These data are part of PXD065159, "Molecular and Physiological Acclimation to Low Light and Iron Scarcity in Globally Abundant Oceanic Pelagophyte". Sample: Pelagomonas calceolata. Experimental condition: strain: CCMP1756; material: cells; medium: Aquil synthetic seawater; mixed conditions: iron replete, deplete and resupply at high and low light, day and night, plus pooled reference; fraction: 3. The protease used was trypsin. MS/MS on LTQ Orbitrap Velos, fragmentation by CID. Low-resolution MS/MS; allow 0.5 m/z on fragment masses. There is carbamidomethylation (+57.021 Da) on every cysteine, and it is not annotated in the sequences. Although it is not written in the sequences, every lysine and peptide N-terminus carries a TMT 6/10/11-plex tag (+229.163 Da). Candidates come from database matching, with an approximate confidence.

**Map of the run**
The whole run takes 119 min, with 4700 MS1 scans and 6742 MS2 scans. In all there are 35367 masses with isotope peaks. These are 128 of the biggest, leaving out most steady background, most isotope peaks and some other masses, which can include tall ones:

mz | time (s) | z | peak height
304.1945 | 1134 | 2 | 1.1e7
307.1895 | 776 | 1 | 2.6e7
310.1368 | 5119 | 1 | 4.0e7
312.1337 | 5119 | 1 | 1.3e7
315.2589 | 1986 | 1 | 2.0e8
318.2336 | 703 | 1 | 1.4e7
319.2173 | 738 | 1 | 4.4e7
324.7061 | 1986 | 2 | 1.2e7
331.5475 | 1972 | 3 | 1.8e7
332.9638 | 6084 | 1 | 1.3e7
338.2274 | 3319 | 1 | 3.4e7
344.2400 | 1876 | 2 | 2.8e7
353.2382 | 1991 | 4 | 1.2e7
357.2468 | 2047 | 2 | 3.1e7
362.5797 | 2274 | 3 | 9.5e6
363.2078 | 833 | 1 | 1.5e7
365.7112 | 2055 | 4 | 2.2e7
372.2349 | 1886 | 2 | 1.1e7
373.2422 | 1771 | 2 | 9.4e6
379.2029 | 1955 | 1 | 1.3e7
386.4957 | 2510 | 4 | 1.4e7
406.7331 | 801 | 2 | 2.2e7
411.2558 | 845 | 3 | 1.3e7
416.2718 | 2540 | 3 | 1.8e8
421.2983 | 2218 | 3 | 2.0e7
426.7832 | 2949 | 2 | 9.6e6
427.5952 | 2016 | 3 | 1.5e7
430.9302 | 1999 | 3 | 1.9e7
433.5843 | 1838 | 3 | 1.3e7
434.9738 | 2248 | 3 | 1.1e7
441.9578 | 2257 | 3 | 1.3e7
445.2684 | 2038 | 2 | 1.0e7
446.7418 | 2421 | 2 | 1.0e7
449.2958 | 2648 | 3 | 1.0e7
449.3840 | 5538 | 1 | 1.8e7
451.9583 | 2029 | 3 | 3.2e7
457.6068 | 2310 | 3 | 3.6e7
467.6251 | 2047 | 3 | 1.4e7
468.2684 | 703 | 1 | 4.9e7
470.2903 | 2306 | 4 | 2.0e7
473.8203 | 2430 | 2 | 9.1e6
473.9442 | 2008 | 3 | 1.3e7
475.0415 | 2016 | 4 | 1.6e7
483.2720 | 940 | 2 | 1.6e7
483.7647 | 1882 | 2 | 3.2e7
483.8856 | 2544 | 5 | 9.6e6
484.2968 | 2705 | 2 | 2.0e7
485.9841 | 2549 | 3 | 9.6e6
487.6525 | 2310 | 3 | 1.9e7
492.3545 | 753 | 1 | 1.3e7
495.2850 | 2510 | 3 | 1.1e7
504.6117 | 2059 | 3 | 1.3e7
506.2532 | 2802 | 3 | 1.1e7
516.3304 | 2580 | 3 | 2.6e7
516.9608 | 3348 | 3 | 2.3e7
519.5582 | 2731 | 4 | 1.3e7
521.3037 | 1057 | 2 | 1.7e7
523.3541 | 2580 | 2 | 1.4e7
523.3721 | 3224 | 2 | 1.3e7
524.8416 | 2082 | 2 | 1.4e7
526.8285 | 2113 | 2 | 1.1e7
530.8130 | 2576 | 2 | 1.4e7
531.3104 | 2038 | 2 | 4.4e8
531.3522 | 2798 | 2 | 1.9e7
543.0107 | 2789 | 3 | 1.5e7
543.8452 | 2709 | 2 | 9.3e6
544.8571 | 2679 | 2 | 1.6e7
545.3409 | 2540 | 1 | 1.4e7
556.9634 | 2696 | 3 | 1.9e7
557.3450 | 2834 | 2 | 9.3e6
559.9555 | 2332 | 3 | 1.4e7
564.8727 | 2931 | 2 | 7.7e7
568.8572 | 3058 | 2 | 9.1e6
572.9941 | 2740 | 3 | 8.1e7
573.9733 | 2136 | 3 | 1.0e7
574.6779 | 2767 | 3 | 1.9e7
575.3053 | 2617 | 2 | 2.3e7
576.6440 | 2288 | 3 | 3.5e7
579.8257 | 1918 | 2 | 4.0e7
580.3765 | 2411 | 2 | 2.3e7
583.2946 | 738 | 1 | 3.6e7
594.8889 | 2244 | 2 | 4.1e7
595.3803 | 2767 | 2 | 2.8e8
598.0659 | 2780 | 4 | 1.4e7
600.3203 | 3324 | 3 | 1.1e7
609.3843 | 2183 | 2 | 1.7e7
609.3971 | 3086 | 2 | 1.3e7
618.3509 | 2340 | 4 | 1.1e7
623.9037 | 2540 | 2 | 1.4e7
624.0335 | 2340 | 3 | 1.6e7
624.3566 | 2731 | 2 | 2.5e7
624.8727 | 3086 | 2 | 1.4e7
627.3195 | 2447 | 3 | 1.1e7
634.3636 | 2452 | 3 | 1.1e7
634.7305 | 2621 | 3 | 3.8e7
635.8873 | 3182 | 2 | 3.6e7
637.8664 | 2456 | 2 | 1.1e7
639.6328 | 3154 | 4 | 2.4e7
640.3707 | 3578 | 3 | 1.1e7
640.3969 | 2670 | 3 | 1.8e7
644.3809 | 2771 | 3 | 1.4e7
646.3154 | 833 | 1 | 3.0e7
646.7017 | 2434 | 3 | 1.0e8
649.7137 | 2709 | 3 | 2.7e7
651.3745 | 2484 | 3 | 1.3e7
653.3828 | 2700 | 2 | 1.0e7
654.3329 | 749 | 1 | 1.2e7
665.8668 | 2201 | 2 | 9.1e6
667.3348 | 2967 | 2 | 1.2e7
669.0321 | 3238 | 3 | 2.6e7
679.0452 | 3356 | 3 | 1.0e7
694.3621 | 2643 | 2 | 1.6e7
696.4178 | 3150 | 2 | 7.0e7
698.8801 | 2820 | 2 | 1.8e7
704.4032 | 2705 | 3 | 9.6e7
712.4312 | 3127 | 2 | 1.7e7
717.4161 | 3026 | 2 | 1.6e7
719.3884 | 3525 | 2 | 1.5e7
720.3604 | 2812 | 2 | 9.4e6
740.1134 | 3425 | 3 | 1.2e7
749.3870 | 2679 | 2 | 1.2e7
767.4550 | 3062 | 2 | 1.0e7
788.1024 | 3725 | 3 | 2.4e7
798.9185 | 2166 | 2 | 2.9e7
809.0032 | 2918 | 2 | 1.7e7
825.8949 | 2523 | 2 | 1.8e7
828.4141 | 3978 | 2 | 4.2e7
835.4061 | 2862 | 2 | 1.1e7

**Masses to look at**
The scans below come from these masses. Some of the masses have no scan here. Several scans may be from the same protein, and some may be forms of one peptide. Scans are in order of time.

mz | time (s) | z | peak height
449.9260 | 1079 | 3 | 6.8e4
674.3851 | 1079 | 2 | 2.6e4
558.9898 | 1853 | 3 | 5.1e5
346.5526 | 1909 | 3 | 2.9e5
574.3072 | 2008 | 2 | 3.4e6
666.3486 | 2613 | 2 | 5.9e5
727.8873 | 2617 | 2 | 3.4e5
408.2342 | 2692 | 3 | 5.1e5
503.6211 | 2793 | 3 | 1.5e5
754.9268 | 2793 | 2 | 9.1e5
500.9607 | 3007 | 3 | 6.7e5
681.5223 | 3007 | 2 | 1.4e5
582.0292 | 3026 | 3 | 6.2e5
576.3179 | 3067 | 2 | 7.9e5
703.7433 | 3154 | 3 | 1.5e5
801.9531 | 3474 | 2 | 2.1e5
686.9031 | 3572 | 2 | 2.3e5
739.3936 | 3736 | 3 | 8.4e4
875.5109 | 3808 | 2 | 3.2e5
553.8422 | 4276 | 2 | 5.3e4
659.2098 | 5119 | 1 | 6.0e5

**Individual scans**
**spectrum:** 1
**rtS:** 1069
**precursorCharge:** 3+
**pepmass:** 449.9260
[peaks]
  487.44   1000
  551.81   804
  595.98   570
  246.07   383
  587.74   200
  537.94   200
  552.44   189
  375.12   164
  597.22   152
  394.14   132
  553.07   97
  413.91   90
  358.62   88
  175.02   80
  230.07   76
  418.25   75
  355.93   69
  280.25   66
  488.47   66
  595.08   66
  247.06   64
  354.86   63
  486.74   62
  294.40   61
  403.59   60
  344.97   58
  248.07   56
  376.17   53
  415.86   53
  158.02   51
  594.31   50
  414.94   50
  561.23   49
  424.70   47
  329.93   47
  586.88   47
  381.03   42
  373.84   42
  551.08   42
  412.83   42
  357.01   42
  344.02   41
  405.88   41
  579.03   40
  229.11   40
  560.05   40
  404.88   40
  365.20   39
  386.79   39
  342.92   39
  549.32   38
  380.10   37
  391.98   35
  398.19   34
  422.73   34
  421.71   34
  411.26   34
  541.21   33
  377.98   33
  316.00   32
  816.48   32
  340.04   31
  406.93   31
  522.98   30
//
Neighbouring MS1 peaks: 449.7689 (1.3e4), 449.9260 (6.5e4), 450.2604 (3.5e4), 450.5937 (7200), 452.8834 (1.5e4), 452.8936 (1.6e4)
Possible sequences:
1. KAEADEAR (99%)
Protein: E3 ubiquitin protein ligase (PCAL00307_LOCUS20486, A0A7S4A6B2)
Fragment annotation:
175.02,y1
246.07,y2
375.12,y3
561.23,y5
394.14,b3^2
487.44,b5^2
551.81,b6^2
587.74,b7^2
376.17,y3 isotope

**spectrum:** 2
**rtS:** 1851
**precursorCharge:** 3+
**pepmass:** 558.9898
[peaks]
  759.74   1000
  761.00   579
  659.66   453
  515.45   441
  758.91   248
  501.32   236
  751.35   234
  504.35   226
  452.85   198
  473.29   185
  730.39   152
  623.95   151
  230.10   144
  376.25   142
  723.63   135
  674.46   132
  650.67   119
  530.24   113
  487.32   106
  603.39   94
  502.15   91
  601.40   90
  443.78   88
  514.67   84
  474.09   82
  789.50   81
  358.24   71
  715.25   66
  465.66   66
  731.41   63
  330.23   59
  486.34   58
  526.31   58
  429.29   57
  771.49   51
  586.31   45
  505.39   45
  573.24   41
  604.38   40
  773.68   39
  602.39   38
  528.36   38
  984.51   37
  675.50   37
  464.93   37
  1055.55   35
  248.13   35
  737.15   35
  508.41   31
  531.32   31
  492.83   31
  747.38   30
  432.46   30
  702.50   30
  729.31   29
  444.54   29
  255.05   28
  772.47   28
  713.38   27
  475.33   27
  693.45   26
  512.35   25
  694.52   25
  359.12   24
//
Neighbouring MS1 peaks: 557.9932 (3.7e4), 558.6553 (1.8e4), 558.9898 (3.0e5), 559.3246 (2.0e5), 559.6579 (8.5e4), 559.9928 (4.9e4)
Possible sequences:
1. QATAERDAVQK (99%)
Protein: E3 ubiquitin protein ligase (PCAL00307_LOCUS20486, A0A7S4A6B2)
Fragment annotation:
376.25,y1
504.35,y2
603.39,y3
674.46,y4
789.50,y5
473.29,y6^2
623.95,y9^2
659.66,y10^2
429.29,b2
530.24,b3
601.40,b4
730.39,b5
443.78,b6^2
501.32,b7^2
486.34,y2-H2O
487.32,y2-NH3
771.49,y5-H2O
512.35,b3-H2O
713.38,b5-NH3
984.51,b7-NH3
1055.55,b8-NH3
330.23,a1
650.67,b10^2 or y10-H2O^2
505.39,y2 isotope
531.32,b3 isotope
602.39,b4 isotope
604.38,y3 isotope
675.50,y4 isotope
731.41,b5 isotope

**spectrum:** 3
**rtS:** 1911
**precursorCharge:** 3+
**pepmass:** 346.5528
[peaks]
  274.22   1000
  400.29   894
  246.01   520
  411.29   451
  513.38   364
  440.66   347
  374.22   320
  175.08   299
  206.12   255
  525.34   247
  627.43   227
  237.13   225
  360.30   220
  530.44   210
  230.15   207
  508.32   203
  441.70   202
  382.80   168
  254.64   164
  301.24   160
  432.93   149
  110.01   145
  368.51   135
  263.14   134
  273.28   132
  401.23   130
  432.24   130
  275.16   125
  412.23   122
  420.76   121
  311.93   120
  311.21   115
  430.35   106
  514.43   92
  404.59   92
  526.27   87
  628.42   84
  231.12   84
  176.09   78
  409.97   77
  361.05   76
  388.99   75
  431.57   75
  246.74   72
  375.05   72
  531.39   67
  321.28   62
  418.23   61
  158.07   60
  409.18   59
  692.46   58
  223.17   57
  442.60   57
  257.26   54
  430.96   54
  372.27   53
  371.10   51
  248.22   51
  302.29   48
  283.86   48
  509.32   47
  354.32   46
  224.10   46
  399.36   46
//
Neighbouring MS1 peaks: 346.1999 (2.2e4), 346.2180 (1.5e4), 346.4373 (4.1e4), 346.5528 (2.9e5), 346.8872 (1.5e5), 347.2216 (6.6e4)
Possible sequences:
1. VALNHVR (98%)
Protein: Lon protease homolog (PECAL_1P17930, A0A8J2WEL0)
Fragment annotation:
175.08,y1
274.22,y2
411.29,y3
206.12,y3^2
525.34,y4
263.14,y4^2
400.29,b2
513.38,b3
627.43,b4
382.80,b5^2
432.24,b6^2
508.32,y4-NH3
301.24,a1
372.27,a2
374.22,b5-H2O^2 or b5-NH3^2
110.01,imm. H
401.23,b2 isotope
412.23,y3 isotope
509.32,y4-NH3 isotope
514.43,b3 isotope
526.27,y4 isotope
628.42,b4 isotope

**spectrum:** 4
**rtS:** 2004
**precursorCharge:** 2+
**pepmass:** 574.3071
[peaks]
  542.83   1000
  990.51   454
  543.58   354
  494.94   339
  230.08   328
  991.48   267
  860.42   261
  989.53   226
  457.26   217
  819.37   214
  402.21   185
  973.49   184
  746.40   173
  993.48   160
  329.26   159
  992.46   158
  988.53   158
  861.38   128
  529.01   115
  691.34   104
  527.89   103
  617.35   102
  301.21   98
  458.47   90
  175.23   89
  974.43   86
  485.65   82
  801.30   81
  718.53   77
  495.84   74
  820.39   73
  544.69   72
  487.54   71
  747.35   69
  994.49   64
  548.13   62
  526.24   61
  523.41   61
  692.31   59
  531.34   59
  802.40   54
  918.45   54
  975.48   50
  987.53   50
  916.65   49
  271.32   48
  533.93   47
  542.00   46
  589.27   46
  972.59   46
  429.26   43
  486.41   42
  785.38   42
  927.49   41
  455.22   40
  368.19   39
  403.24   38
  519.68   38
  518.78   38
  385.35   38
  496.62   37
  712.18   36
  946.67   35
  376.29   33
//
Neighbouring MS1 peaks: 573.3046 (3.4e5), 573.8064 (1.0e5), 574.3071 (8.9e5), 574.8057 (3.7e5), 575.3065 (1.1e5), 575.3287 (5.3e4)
Possible sequences:
1. VQCENLR (99%)
Protein: 60 kDa chaperonin (PCAL00307_LOCUS2652, A0A7S4E343)
Fragment annotation:
175.23,y1
402.21,y3
531.34,y4
691.34,y5
819.37,y6
329.26,b1
457.26,b2
617.35,b3
746.40,b4
860.42,b5
973.49,b6
801.30,y6-H2O
301.21,a1
429.26,a2
589.27,a3
403.24,y3 isotope
692.31,y5 isotope
747.35,b4 isotope
820.39,y6 isotope
861.38,b5 isotope
974.43,b6 isotope

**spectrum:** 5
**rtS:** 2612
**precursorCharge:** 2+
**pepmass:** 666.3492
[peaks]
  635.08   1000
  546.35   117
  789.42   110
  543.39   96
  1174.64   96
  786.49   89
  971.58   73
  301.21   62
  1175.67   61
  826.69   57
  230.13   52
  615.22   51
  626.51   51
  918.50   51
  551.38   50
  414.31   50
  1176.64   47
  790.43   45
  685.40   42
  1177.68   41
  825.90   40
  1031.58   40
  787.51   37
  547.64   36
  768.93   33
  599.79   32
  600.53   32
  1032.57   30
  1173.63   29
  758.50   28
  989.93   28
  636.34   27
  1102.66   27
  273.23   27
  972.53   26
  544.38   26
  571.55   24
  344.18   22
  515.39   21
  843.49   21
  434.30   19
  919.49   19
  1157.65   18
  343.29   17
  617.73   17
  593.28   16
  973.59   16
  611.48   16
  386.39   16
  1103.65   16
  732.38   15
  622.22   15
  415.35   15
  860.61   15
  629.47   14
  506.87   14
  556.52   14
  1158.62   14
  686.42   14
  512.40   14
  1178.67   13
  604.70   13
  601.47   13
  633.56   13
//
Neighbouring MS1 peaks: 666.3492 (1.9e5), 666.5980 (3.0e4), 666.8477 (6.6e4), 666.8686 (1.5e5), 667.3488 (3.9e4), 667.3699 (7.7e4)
Possible sequences:
1. ALEGGEGQWR (99%)
Protein: Uncharacterized protein (PCAL00307_LOCUS5889, A0A7S3ZQ83)
Fragment annotation:
546.35,y4
789.42,y7
918.50,y8
1031.58,y9
301.21,b1
414.31,b2
543.39,b3
600.53,b4
786.49,b6
843.49,b7
971.58,b8
1157.65,b9
344.18,y2-NH3
273.23,a1
515.39,a3
758.50,a6
415.35,b2 isotope
544.38,b3 isotope
601.47,b4 isotope
787.51,b6 isotope
790.43,y7 isotope
919.49,y8 isotope
972.53,b8 isotope
1032.57,y9 isotope
1158.62,b9 isotope

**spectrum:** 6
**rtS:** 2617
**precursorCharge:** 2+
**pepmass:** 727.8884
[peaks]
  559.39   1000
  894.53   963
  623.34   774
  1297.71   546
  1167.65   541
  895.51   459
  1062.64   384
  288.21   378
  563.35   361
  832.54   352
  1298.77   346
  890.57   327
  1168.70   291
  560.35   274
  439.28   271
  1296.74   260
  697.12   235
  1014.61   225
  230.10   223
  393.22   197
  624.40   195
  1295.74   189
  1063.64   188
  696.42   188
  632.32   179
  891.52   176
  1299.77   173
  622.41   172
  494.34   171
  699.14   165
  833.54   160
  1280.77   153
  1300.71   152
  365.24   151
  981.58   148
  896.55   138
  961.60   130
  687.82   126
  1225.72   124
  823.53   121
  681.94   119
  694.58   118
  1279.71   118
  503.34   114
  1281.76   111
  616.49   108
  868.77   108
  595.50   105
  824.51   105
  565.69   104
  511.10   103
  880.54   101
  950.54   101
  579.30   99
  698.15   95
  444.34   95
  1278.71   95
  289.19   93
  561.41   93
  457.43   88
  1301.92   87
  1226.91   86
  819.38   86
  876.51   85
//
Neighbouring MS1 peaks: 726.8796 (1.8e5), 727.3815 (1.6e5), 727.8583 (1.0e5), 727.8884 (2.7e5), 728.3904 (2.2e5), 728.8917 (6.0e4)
Possible sequences:
1. YTEVTGTGELR (99%)
Protein: Aminotransferase class I/classII large domain-containing protein (PECAL_1P02940, A0A8J2S5G6)
Fragment annotation:
288.21,y2
632.32,y6
832.54,y8
961.60,y9
1062.64,y10
393.22,b1
494.34,b2
623.34,b3
823.53,b5
880.54,b6
981.58,b7
1167.65,b9
1280.77,b10
365.24,a1
624.40,b3 isotope
833.54,y8 isotope
1063.64,y10 isotope
1168.70,b9 isotope
1281.76,b10 isotope

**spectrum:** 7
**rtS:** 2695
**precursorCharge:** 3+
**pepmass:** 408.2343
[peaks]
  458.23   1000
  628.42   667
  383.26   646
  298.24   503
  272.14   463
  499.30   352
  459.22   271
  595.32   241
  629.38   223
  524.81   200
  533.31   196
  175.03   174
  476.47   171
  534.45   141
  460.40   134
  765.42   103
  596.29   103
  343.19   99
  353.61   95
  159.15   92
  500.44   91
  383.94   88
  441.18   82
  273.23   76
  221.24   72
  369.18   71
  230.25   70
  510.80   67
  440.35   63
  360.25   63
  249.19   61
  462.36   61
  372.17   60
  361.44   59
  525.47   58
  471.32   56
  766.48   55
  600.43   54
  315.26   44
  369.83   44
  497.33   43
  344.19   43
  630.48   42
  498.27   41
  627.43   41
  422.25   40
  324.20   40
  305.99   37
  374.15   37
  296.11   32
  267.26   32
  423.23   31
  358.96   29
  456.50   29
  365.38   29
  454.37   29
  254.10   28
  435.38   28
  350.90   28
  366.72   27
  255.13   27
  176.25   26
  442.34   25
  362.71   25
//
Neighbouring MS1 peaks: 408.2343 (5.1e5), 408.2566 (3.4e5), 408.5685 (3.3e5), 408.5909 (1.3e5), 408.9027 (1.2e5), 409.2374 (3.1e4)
Possible sequences:
1. LGVEHWPR (99%)
Protein: Lon protease homolog (PECAL_1P17930, A0A8J2WEL0)
Fragment annotation:
175.03,y1
272.14,y2
458.23,y3
595.32,y4
298.24,y4^2
362.71,y5^2
343.19,b1
499.30,b3
628.42,b4
765.42,b5
383.26,b5^2
476.47,b6^2
524.81,b7^2
254.10,y2-H2O
353.61,y5-H2O^2
315.26,a1
471.32,a3
441.18,y3-NH3 or y7^2
159.15,imm. W
459.22,y3 isotope
500.44,b3 isotope
596.29,y4 isotope
629.38,b4 isotope
766.48,b5 isotope

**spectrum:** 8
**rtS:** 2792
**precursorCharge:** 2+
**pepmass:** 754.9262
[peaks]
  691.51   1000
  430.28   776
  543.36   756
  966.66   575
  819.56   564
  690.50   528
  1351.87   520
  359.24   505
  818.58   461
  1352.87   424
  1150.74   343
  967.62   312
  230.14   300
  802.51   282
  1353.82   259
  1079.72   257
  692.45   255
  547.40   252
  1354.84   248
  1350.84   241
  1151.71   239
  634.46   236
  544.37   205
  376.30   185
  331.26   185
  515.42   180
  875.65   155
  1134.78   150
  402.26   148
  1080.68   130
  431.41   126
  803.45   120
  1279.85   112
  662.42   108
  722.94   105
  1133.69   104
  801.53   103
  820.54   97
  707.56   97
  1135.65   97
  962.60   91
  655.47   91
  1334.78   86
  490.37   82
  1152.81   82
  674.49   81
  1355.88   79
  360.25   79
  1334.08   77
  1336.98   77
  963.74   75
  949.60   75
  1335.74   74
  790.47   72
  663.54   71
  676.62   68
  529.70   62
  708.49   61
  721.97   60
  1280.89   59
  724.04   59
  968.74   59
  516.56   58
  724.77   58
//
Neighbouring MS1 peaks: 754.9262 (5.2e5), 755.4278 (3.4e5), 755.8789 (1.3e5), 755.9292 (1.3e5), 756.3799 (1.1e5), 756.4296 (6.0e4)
Possible sequences:
1. EALFQGSGNK (99%)
Protein: V-type proton ATPase subunit G (PECAL_4P08720, A0A8J2SVJ8)
Fragment annotation:
376.30,y1
490.37,y2
547.40,y3
634.46,y4
691.51,y5
819.56,y6
966.66,y7
1079.72,y8
1150.74,y9
359.24,b1
430.28,b2
543.36,b3
690.50,b4
818.58,b5
875.65,b6
962.60,b7
1133.69,b9
674.49,y5-NH3
802.51,y6-NH3
949.60,y7-NH3
331.26,a1
402.26,a2
515.42,a3
662.42,a4
790.47,a5
801.53,b5-NH3 or y6-H2O
360.25,b1 isotope
431.41,b2 isotope
544.37,b3 isotope
692.45,y5 isotope
803.45,y6-NH3 isotope
820.54,y6 isotope
967.62,y7 isotope
1080.68,y8 isotope
1151.71,y9 isotope

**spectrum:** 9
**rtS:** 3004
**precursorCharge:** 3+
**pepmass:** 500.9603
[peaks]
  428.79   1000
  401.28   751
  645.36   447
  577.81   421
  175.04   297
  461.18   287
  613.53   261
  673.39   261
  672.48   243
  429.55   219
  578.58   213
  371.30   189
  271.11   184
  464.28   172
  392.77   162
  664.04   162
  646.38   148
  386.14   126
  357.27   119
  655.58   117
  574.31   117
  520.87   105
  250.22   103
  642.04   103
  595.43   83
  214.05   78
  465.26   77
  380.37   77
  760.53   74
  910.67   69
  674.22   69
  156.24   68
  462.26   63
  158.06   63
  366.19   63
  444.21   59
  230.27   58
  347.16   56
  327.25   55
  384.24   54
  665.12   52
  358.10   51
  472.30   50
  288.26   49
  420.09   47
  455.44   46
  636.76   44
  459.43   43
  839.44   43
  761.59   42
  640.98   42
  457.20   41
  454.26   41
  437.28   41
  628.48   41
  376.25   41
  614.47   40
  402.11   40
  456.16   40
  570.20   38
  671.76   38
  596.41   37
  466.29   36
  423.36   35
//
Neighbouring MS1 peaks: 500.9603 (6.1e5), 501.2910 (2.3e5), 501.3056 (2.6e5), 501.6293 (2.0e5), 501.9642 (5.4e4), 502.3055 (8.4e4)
Possible sequences:
1. LRLEDAINATR (99%)
Protein: 60 kDa chaperonin (PCAL00307_LOCUS2652, A0A7S4E343)
Fragment annotation:
175.04,y1
347.16,y3
461.18,y4
574.31,y5
645.36,y6
760.53,y7
250.22,b2^2
371.30,b4^2
428.79,b5^2
464.28,b6^2
520.87,b7^2
577.81,b8^2
613.53,b9^2
664.04,b10^2
158.06,y1-NH3
444.21,y4-NH3
595.43,b3-NH3
462.26,y4 isotope
596.41,b3-NH3 isotope
646.38,y6 isotope
761.59,y7 isotope

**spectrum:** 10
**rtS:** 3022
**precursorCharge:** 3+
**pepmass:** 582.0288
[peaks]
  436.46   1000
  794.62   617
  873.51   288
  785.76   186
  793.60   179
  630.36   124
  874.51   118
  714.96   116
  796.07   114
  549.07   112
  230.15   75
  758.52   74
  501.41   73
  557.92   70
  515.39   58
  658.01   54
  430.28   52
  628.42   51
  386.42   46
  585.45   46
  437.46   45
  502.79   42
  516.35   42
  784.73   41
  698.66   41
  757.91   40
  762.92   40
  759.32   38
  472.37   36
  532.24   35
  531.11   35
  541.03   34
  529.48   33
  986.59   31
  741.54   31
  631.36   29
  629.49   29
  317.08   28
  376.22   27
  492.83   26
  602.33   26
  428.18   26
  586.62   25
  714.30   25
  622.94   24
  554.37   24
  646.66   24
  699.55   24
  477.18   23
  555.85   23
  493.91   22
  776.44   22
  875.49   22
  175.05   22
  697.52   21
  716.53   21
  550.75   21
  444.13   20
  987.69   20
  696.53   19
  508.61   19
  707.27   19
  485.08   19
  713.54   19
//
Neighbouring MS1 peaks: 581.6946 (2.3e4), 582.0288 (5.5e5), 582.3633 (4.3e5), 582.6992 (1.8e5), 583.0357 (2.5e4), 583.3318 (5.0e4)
Possible sequences:
1. SIAEQDLLIKR (99%)
Protein: Uncharacterized protein (PCAL00307_LOCUS5889, A0A7S3ZQ83)
Fragment annotation:
175.05,y1
436.46,y5^2
557.92,y7^2
658.01,y9^2
430.28,b2
501.41,b3
630.36,b4
873.51,b6
785.76,b10^2
515.39,y2-NH3
628.42,y3-NH3
549.07,y7-H2O^2
631.36,b4 isotope
874.51,b6 isotope

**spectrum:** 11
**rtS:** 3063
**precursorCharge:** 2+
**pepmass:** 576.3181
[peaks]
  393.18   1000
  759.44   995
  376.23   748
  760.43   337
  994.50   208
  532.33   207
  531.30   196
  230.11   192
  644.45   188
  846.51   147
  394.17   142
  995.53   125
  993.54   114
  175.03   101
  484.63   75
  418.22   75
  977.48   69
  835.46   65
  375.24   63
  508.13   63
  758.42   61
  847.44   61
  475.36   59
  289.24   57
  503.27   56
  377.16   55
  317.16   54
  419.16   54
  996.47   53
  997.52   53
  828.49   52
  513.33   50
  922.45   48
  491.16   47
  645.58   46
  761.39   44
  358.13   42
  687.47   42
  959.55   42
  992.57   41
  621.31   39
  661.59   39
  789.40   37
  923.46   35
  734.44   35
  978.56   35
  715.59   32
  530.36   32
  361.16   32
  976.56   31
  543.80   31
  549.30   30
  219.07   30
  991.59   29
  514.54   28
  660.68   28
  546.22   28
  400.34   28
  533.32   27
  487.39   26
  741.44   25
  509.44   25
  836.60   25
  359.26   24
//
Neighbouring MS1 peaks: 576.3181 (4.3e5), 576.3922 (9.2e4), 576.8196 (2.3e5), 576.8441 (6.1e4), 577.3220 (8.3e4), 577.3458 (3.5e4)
Possible sequences:
1. STLLDSMR (99%)
Protein: 4-hydroxy-3-methylbut-2-enyl diphosphate reductase (PECAL_3P26570, A0A8J2SQU3)
Fragment annotation:
175.03,y1
393.18,y3
508.13,y4
621.31,y5
734.44,y6
835.46,y7
317.16,b1
418.22,b2
531.30,b3
644.45,b4
759.44,b5
846.51,b6
977.48,b7
375.24,y3-H2O
376.23,y3-NH3
491.16,y4-NH3
513.33,b3-H2O
741.44,b5-H2O
828.49,b6-H2O
959.55,b7-H2O
503.27,a3
377.16,y3-NH3 isotope
394.17,y3 isotope
645.58,b4 isotope
760.43,b5 isotope
836.60,y7 isotope
847.44,b6 isotope
978.56,b7 isotope

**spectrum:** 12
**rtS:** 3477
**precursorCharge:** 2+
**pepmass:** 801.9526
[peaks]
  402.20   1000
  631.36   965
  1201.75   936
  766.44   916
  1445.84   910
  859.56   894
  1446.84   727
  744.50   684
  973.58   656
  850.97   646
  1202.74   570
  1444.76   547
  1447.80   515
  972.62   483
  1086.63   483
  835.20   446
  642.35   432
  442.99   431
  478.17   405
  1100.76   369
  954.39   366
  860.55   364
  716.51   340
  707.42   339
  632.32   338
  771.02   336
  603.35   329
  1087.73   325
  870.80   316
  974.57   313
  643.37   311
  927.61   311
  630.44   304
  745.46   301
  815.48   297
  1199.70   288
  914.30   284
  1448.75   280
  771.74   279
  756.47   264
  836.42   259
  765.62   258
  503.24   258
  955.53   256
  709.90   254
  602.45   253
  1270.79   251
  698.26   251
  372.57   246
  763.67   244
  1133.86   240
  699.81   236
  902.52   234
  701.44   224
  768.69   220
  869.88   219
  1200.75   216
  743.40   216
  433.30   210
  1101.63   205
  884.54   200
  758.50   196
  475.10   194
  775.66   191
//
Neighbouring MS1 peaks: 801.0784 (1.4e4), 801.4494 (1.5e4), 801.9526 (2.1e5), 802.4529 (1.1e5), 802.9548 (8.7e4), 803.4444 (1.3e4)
Possible sequences:
1. GDTQLASALLATGR (99%)
Protein: PARP (PCAL00307_LOCUS15734, A0A7S4A0X3)
Fragment annotation:
630.44,y6
701.44,y7
859.56,y9
972.62,y10
1100.76,y11
1201.75,y12
402.20,b2
503.24,b3
631.36,b4
744.50,b5
815.48,b6
902.52,b7
973.58,b8
1086.63,b9
1199.70,b10
1270.79,b11
884.54,b7-H2O
603.35,a4
716.51,a5
632.32,b4 isotope
745.46,b5 isotope
860.55,y9 isotope
974.57,b8 isotope
1087.73,b9 isotope
1101.63,y11 isotope
1200.75,b10 isotope
1202.74,y12 isotope

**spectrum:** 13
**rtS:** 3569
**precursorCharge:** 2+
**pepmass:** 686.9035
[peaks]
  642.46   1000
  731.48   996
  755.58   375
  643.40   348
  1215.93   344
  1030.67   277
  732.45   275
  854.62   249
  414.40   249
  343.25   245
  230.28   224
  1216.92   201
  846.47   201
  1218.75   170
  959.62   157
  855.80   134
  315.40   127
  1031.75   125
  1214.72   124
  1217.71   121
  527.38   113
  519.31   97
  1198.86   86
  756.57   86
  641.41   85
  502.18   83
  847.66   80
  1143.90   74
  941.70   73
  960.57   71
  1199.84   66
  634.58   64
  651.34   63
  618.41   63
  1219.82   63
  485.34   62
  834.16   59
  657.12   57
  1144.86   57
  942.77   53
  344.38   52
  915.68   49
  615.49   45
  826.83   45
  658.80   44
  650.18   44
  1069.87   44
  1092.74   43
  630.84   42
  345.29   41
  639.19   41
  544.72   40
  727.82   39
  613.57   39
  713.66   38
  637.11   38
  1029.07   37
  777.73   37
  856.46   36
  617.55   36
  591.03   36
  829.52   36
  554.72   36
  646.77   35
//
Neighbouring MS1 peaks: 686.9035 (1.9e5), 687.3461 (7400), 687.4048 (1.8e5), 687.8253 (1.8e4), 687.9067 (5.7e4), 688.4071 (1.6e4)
Possible sequences:
1. LALDLVSQER (99%)
Protein: Lon protease homolog (PECAL_1P17930, A0A8J2WEL0)
Fragment annotation:
519.31,y4
618.41,y5
731.48,y6
846.47,y7
959.62,y8
1030.67,y9
343.25,b1
414.40,b2
527.38,b3
642.46,b4
755.58,b5
854.62,b6
941.70,b7
1198.86,b9
829.52,y7-NH3
315.40,a1
643.40,b4 isotope
732.45,y6 isotope
756.57,b5 isotope
847.66,y7 isotope
855.80,b6 isotope
942.77,b7 isotope
960.57,y8 isotope
1031.75,y9 isotope
1199.84,b9 isotope

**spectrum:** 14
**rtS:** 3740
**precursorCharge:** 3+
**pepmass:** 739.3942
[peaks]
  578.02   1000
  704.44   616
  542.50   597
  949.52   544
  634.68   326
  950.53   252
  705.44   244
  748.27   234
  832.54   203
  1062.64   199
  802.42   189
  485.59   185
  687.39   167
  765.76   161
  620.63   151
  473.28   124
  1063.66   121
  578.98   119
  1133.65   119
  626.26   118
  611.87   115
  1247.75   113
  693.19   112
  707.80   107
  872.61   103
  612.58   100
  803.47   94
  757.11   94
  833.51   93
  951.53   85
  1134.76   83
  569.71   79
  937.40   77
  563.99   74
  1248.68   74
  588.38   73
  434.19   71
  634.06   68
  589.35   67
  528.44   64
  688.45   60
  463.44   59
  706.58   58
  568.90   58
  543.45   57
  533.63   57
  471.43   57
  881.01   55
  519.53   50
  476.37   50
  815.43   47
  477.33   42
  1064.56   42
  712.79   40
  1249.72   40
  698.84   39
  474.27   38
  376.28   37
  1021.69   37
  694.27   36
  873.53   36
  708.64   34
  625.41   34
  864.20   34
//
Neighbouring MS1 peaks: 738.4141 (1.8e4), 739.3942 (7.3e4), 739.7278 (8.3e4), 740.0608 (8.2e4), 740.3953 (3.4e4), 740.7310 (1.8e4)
Possible sequences:
1. VFLDQHNAIFDVDQVAR (99%)
Protein: PARP (PCAL00307_LOCUS15734, A0A7S4A0X3)
Fragment annotation:
473.28,y4
588.38,y5
687.39,y6
802.42,y7
949.52,y8
1062.64,y9
1133.65,y10
1247.75,y11
693.19,y12^2
757.11,y13^2
476.37,b2
704.44,b4
832.54,b5
485.59,b6^2
542.50,b7^2
578.02,b8^2
634.68,b9^2
707.80,b10^2
765.76,b11^2
872.61,b13^2
1021.69,b16^2
568.90,b8-H2O^2
625.41,b9-H2O^2
474.27,y4 isotope
688.45,y6 isotope
705.44,b4 isotope
803.47,y7 isotope
833.51,b5 isotope
950.53,y8 isotope
1063.66,y9 isotope
1134.76,y10 isotope
1248.68,y11 isotope

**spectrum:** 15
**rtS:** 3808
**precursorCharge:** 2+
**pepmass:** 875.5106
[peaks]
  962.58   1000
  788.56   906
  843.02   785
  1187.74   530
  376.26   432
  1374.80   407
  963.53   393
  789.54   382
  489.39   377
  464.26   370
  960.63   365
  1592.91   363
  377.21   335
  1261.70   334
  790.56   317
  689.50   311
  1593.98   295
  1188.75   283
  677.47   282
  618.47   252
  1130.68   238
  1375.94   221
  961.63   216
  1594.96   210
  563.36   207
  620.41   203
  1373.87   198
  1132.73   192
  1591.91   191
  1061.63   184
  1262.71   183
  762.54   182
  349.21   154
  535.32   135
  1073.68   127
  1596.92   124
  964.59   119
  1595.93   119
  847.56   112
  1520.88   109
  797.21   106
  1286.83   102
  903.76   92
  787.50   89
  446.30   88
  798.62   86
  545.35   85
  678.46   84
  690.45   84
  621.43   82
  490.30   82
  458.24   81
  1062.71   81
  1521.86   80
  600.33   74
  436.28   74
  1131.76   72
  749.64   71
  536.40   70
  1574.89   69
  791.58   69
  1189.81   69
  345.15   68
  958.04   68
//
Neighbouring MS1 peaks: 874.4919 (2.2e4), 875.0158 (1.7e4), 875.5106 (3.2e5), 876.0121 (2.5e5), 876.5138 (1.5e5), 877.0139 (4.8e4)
Possible sequences:
1. FSVGGLGDVAEIK (99%)
Protein: Lon protease homolog (PECAL_1P17930, A0A8J2WEL0)
Fragment annotation:
376.26,y1
489.39,y2
618.47,y3
689.50,y4
788.56,y5
960.63,y7
1073.68,y8
1130.68,y9
1187.74,y10
1286.83,y11
1373.87,y12
464.26,b2
563.36,b3
620.41,b4
677.47,b5
847.56,b7
962.58,b8
1061.63,b9
1132.73,b10
1261.70,b11
1374.80,b12
600.33,y3-H2O
446.30,b2-H2O
545.35,b3-H2O
349.21,a1
436.28,a2
535.32,a3
762.54,a6
490.30,y2 isotope
621.43,b4 isotope
678.46,b5 isotope
690.45,y4 isotope
789.54,y5 isotope
961.63,y7 isotope
963.53,b8 isotope
1062.71,b9 isotope
1131.76,y9 isotope
1188.75,y10 isotope
1262.71,b11 isotope
1375.94,b12 isotope

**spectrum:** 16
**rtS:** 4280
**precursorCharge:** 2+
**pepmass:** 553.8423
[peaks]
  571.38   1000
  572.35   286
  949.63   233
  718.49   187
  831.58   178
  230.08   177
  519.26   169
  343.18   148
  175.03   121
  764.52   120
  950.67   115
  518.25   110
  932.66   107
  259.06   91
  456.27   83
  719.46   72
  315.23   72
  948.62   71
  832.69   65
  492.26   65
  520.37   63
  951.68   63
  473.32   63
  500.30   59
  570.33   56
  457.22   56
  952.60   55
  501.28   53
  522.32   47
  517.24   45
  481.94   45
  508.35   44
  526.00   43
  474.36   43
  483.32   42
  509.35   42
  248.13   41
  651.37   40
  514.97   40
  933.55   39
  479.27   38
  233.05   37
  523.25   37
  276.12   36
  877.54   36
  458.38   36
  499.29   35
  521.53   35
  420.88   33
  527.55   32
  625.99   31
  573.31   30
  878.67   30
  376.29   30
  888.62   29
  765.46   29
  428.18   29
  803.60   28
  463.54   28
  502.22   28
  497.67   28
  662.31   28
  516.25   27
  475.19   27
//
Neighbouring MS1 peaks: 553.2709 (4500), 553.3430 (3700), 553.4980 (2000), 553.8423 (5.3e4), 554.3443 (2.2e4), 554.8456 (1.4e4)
Possible sequences:
1. LLDFLTR (98%)
Protein: PARP (PCAL00307_LOCUS15734, A0A7S4A0X3)
Fragment annotation:
175.03,y1
276.12,y2
651.37,y5
764.52,y6
343.18,b1
456.27,b2
571.38,b3
718.49,b4
831.58,b5
932.66,b6
259.06,y2-NH3
518.25,y4-H2O
519.26,y4-NH3
315.23,a1
520.37,y4-NH3 isotope
572.35,b3 isotope
719.46,b4 isotope
765.46,y6 isotope
832.69,b5 isotope
933.55,b6 isotope

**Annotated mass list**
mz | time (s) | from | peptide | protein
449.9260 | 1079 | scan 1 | KAEADEAR | E3 ubiquitin protein ligase (A0A7S4A6B2)
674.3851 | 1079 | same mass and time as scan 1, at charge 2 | KAEADEAR | E3 ubiquitin protein ligase (A0A7S4A6B2)
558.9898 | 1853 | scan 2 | QATAERDAVQK | E3 ubiquitin protein ligase (A0A7S4A6B2)
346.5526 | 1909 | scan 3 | VALNHVR | Lon protease homolog (A0A8J2WEL0)
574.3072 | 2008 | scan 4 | VQCENLR | 60 kDa chaperonin (A0A7S4E343)
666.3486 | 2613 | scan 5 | ALEGGEGQWR | Uncharacterized protein (A0A7S3ZQ83)
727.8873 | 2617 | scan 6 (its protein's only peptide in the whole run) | YTEVTGTGELR | Aminotransferase class I/classII large domain-containing protein (A0A8J2S5G6) (rests on one peptide)
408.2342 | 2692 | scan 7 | LGVEHWPR | Lon protease homolog (A0A8J2WEL0)
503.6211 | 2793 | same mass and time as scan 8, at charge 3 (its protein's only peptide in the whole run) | EALFQGSGNK | V-type proton ATPase subunit G (A0A8J2SVJ8) (rests on one peptide)
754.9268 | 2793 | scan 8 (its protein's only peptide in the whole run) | EALFQGSGNK | V-type proton ATPase subunit G (A0A8J2SVJ8) (rests on one peptide)
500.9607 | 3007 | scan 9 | LRLEDAINATR | 60 kDa chaperonin (A0A7S4E343)
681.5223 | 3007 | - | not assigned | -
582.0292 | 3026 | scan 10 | SIAEQDLLIKR | Uncharacterized protein (A0A7S3ZQ83)
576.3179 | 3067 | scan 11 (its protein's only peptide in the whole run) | STLLDSMR | 4-hydroxy-3-methylbut-2-enyl diphosphate reductase (A0A8J2SQU3) (rests on one peptide)
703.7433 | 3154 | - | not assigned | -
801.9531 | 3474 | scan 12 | GDTQLASALLATGR | PARP (A0A7S4A0X3)
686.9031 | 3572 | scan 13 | LALDLVSQER | Lon protease homolog (A0A8J2WEL0)
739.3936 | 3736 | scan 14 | VFLDQHNAIFDVDQVAR | PARP (A0A7S4A0X3)
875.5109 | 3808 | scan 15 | FSVGGLGDVAEIK | Lon protease homolog (A0A8J2WEL0)
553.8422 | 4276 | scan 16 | LLDFLTR | PARP (A0A7S4A0X3)
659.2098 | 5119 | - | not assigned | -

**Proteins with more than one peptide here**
- Scans 1 and 2: 2 peptides of E3 ubiquitin protein ligase (PCAL00307_LOCUS20486, A0A7S4A6B2). These scans cover residues 215-222 and 513-523 of its 723 residues.
- Scans 3, 7, 13 and 15: 4 peptides of Lon protease homolog (PECAL_1P17930, A0A8J2WEL0). These scans cover residues 194-201, 300-309, 504-516 and 784-790 of its 911 residues.
- Scans 4 and 9: 2 peptides of 60 kDa chaperonin (PCAL00307_LOCUS2652, A0A7S4E343). These scans cover residues 3-9 and 53-63 of its 112 residues.
- Scans 5 and 10: 2 peptides of Uncharacterized protein (PCAL00307_LOCUS5889, A0A7S3ZQ83). These scans cover residues 166-175 and 649-659 of its 680 residues.
- Scans 12, 14 and 16: 3 peptides of PARP (PCAL00307_LOCUS15734, A0A7S4A0X3). These scans cover residues 108-114, 579-592 and 1887-1903 of its 2370 residues.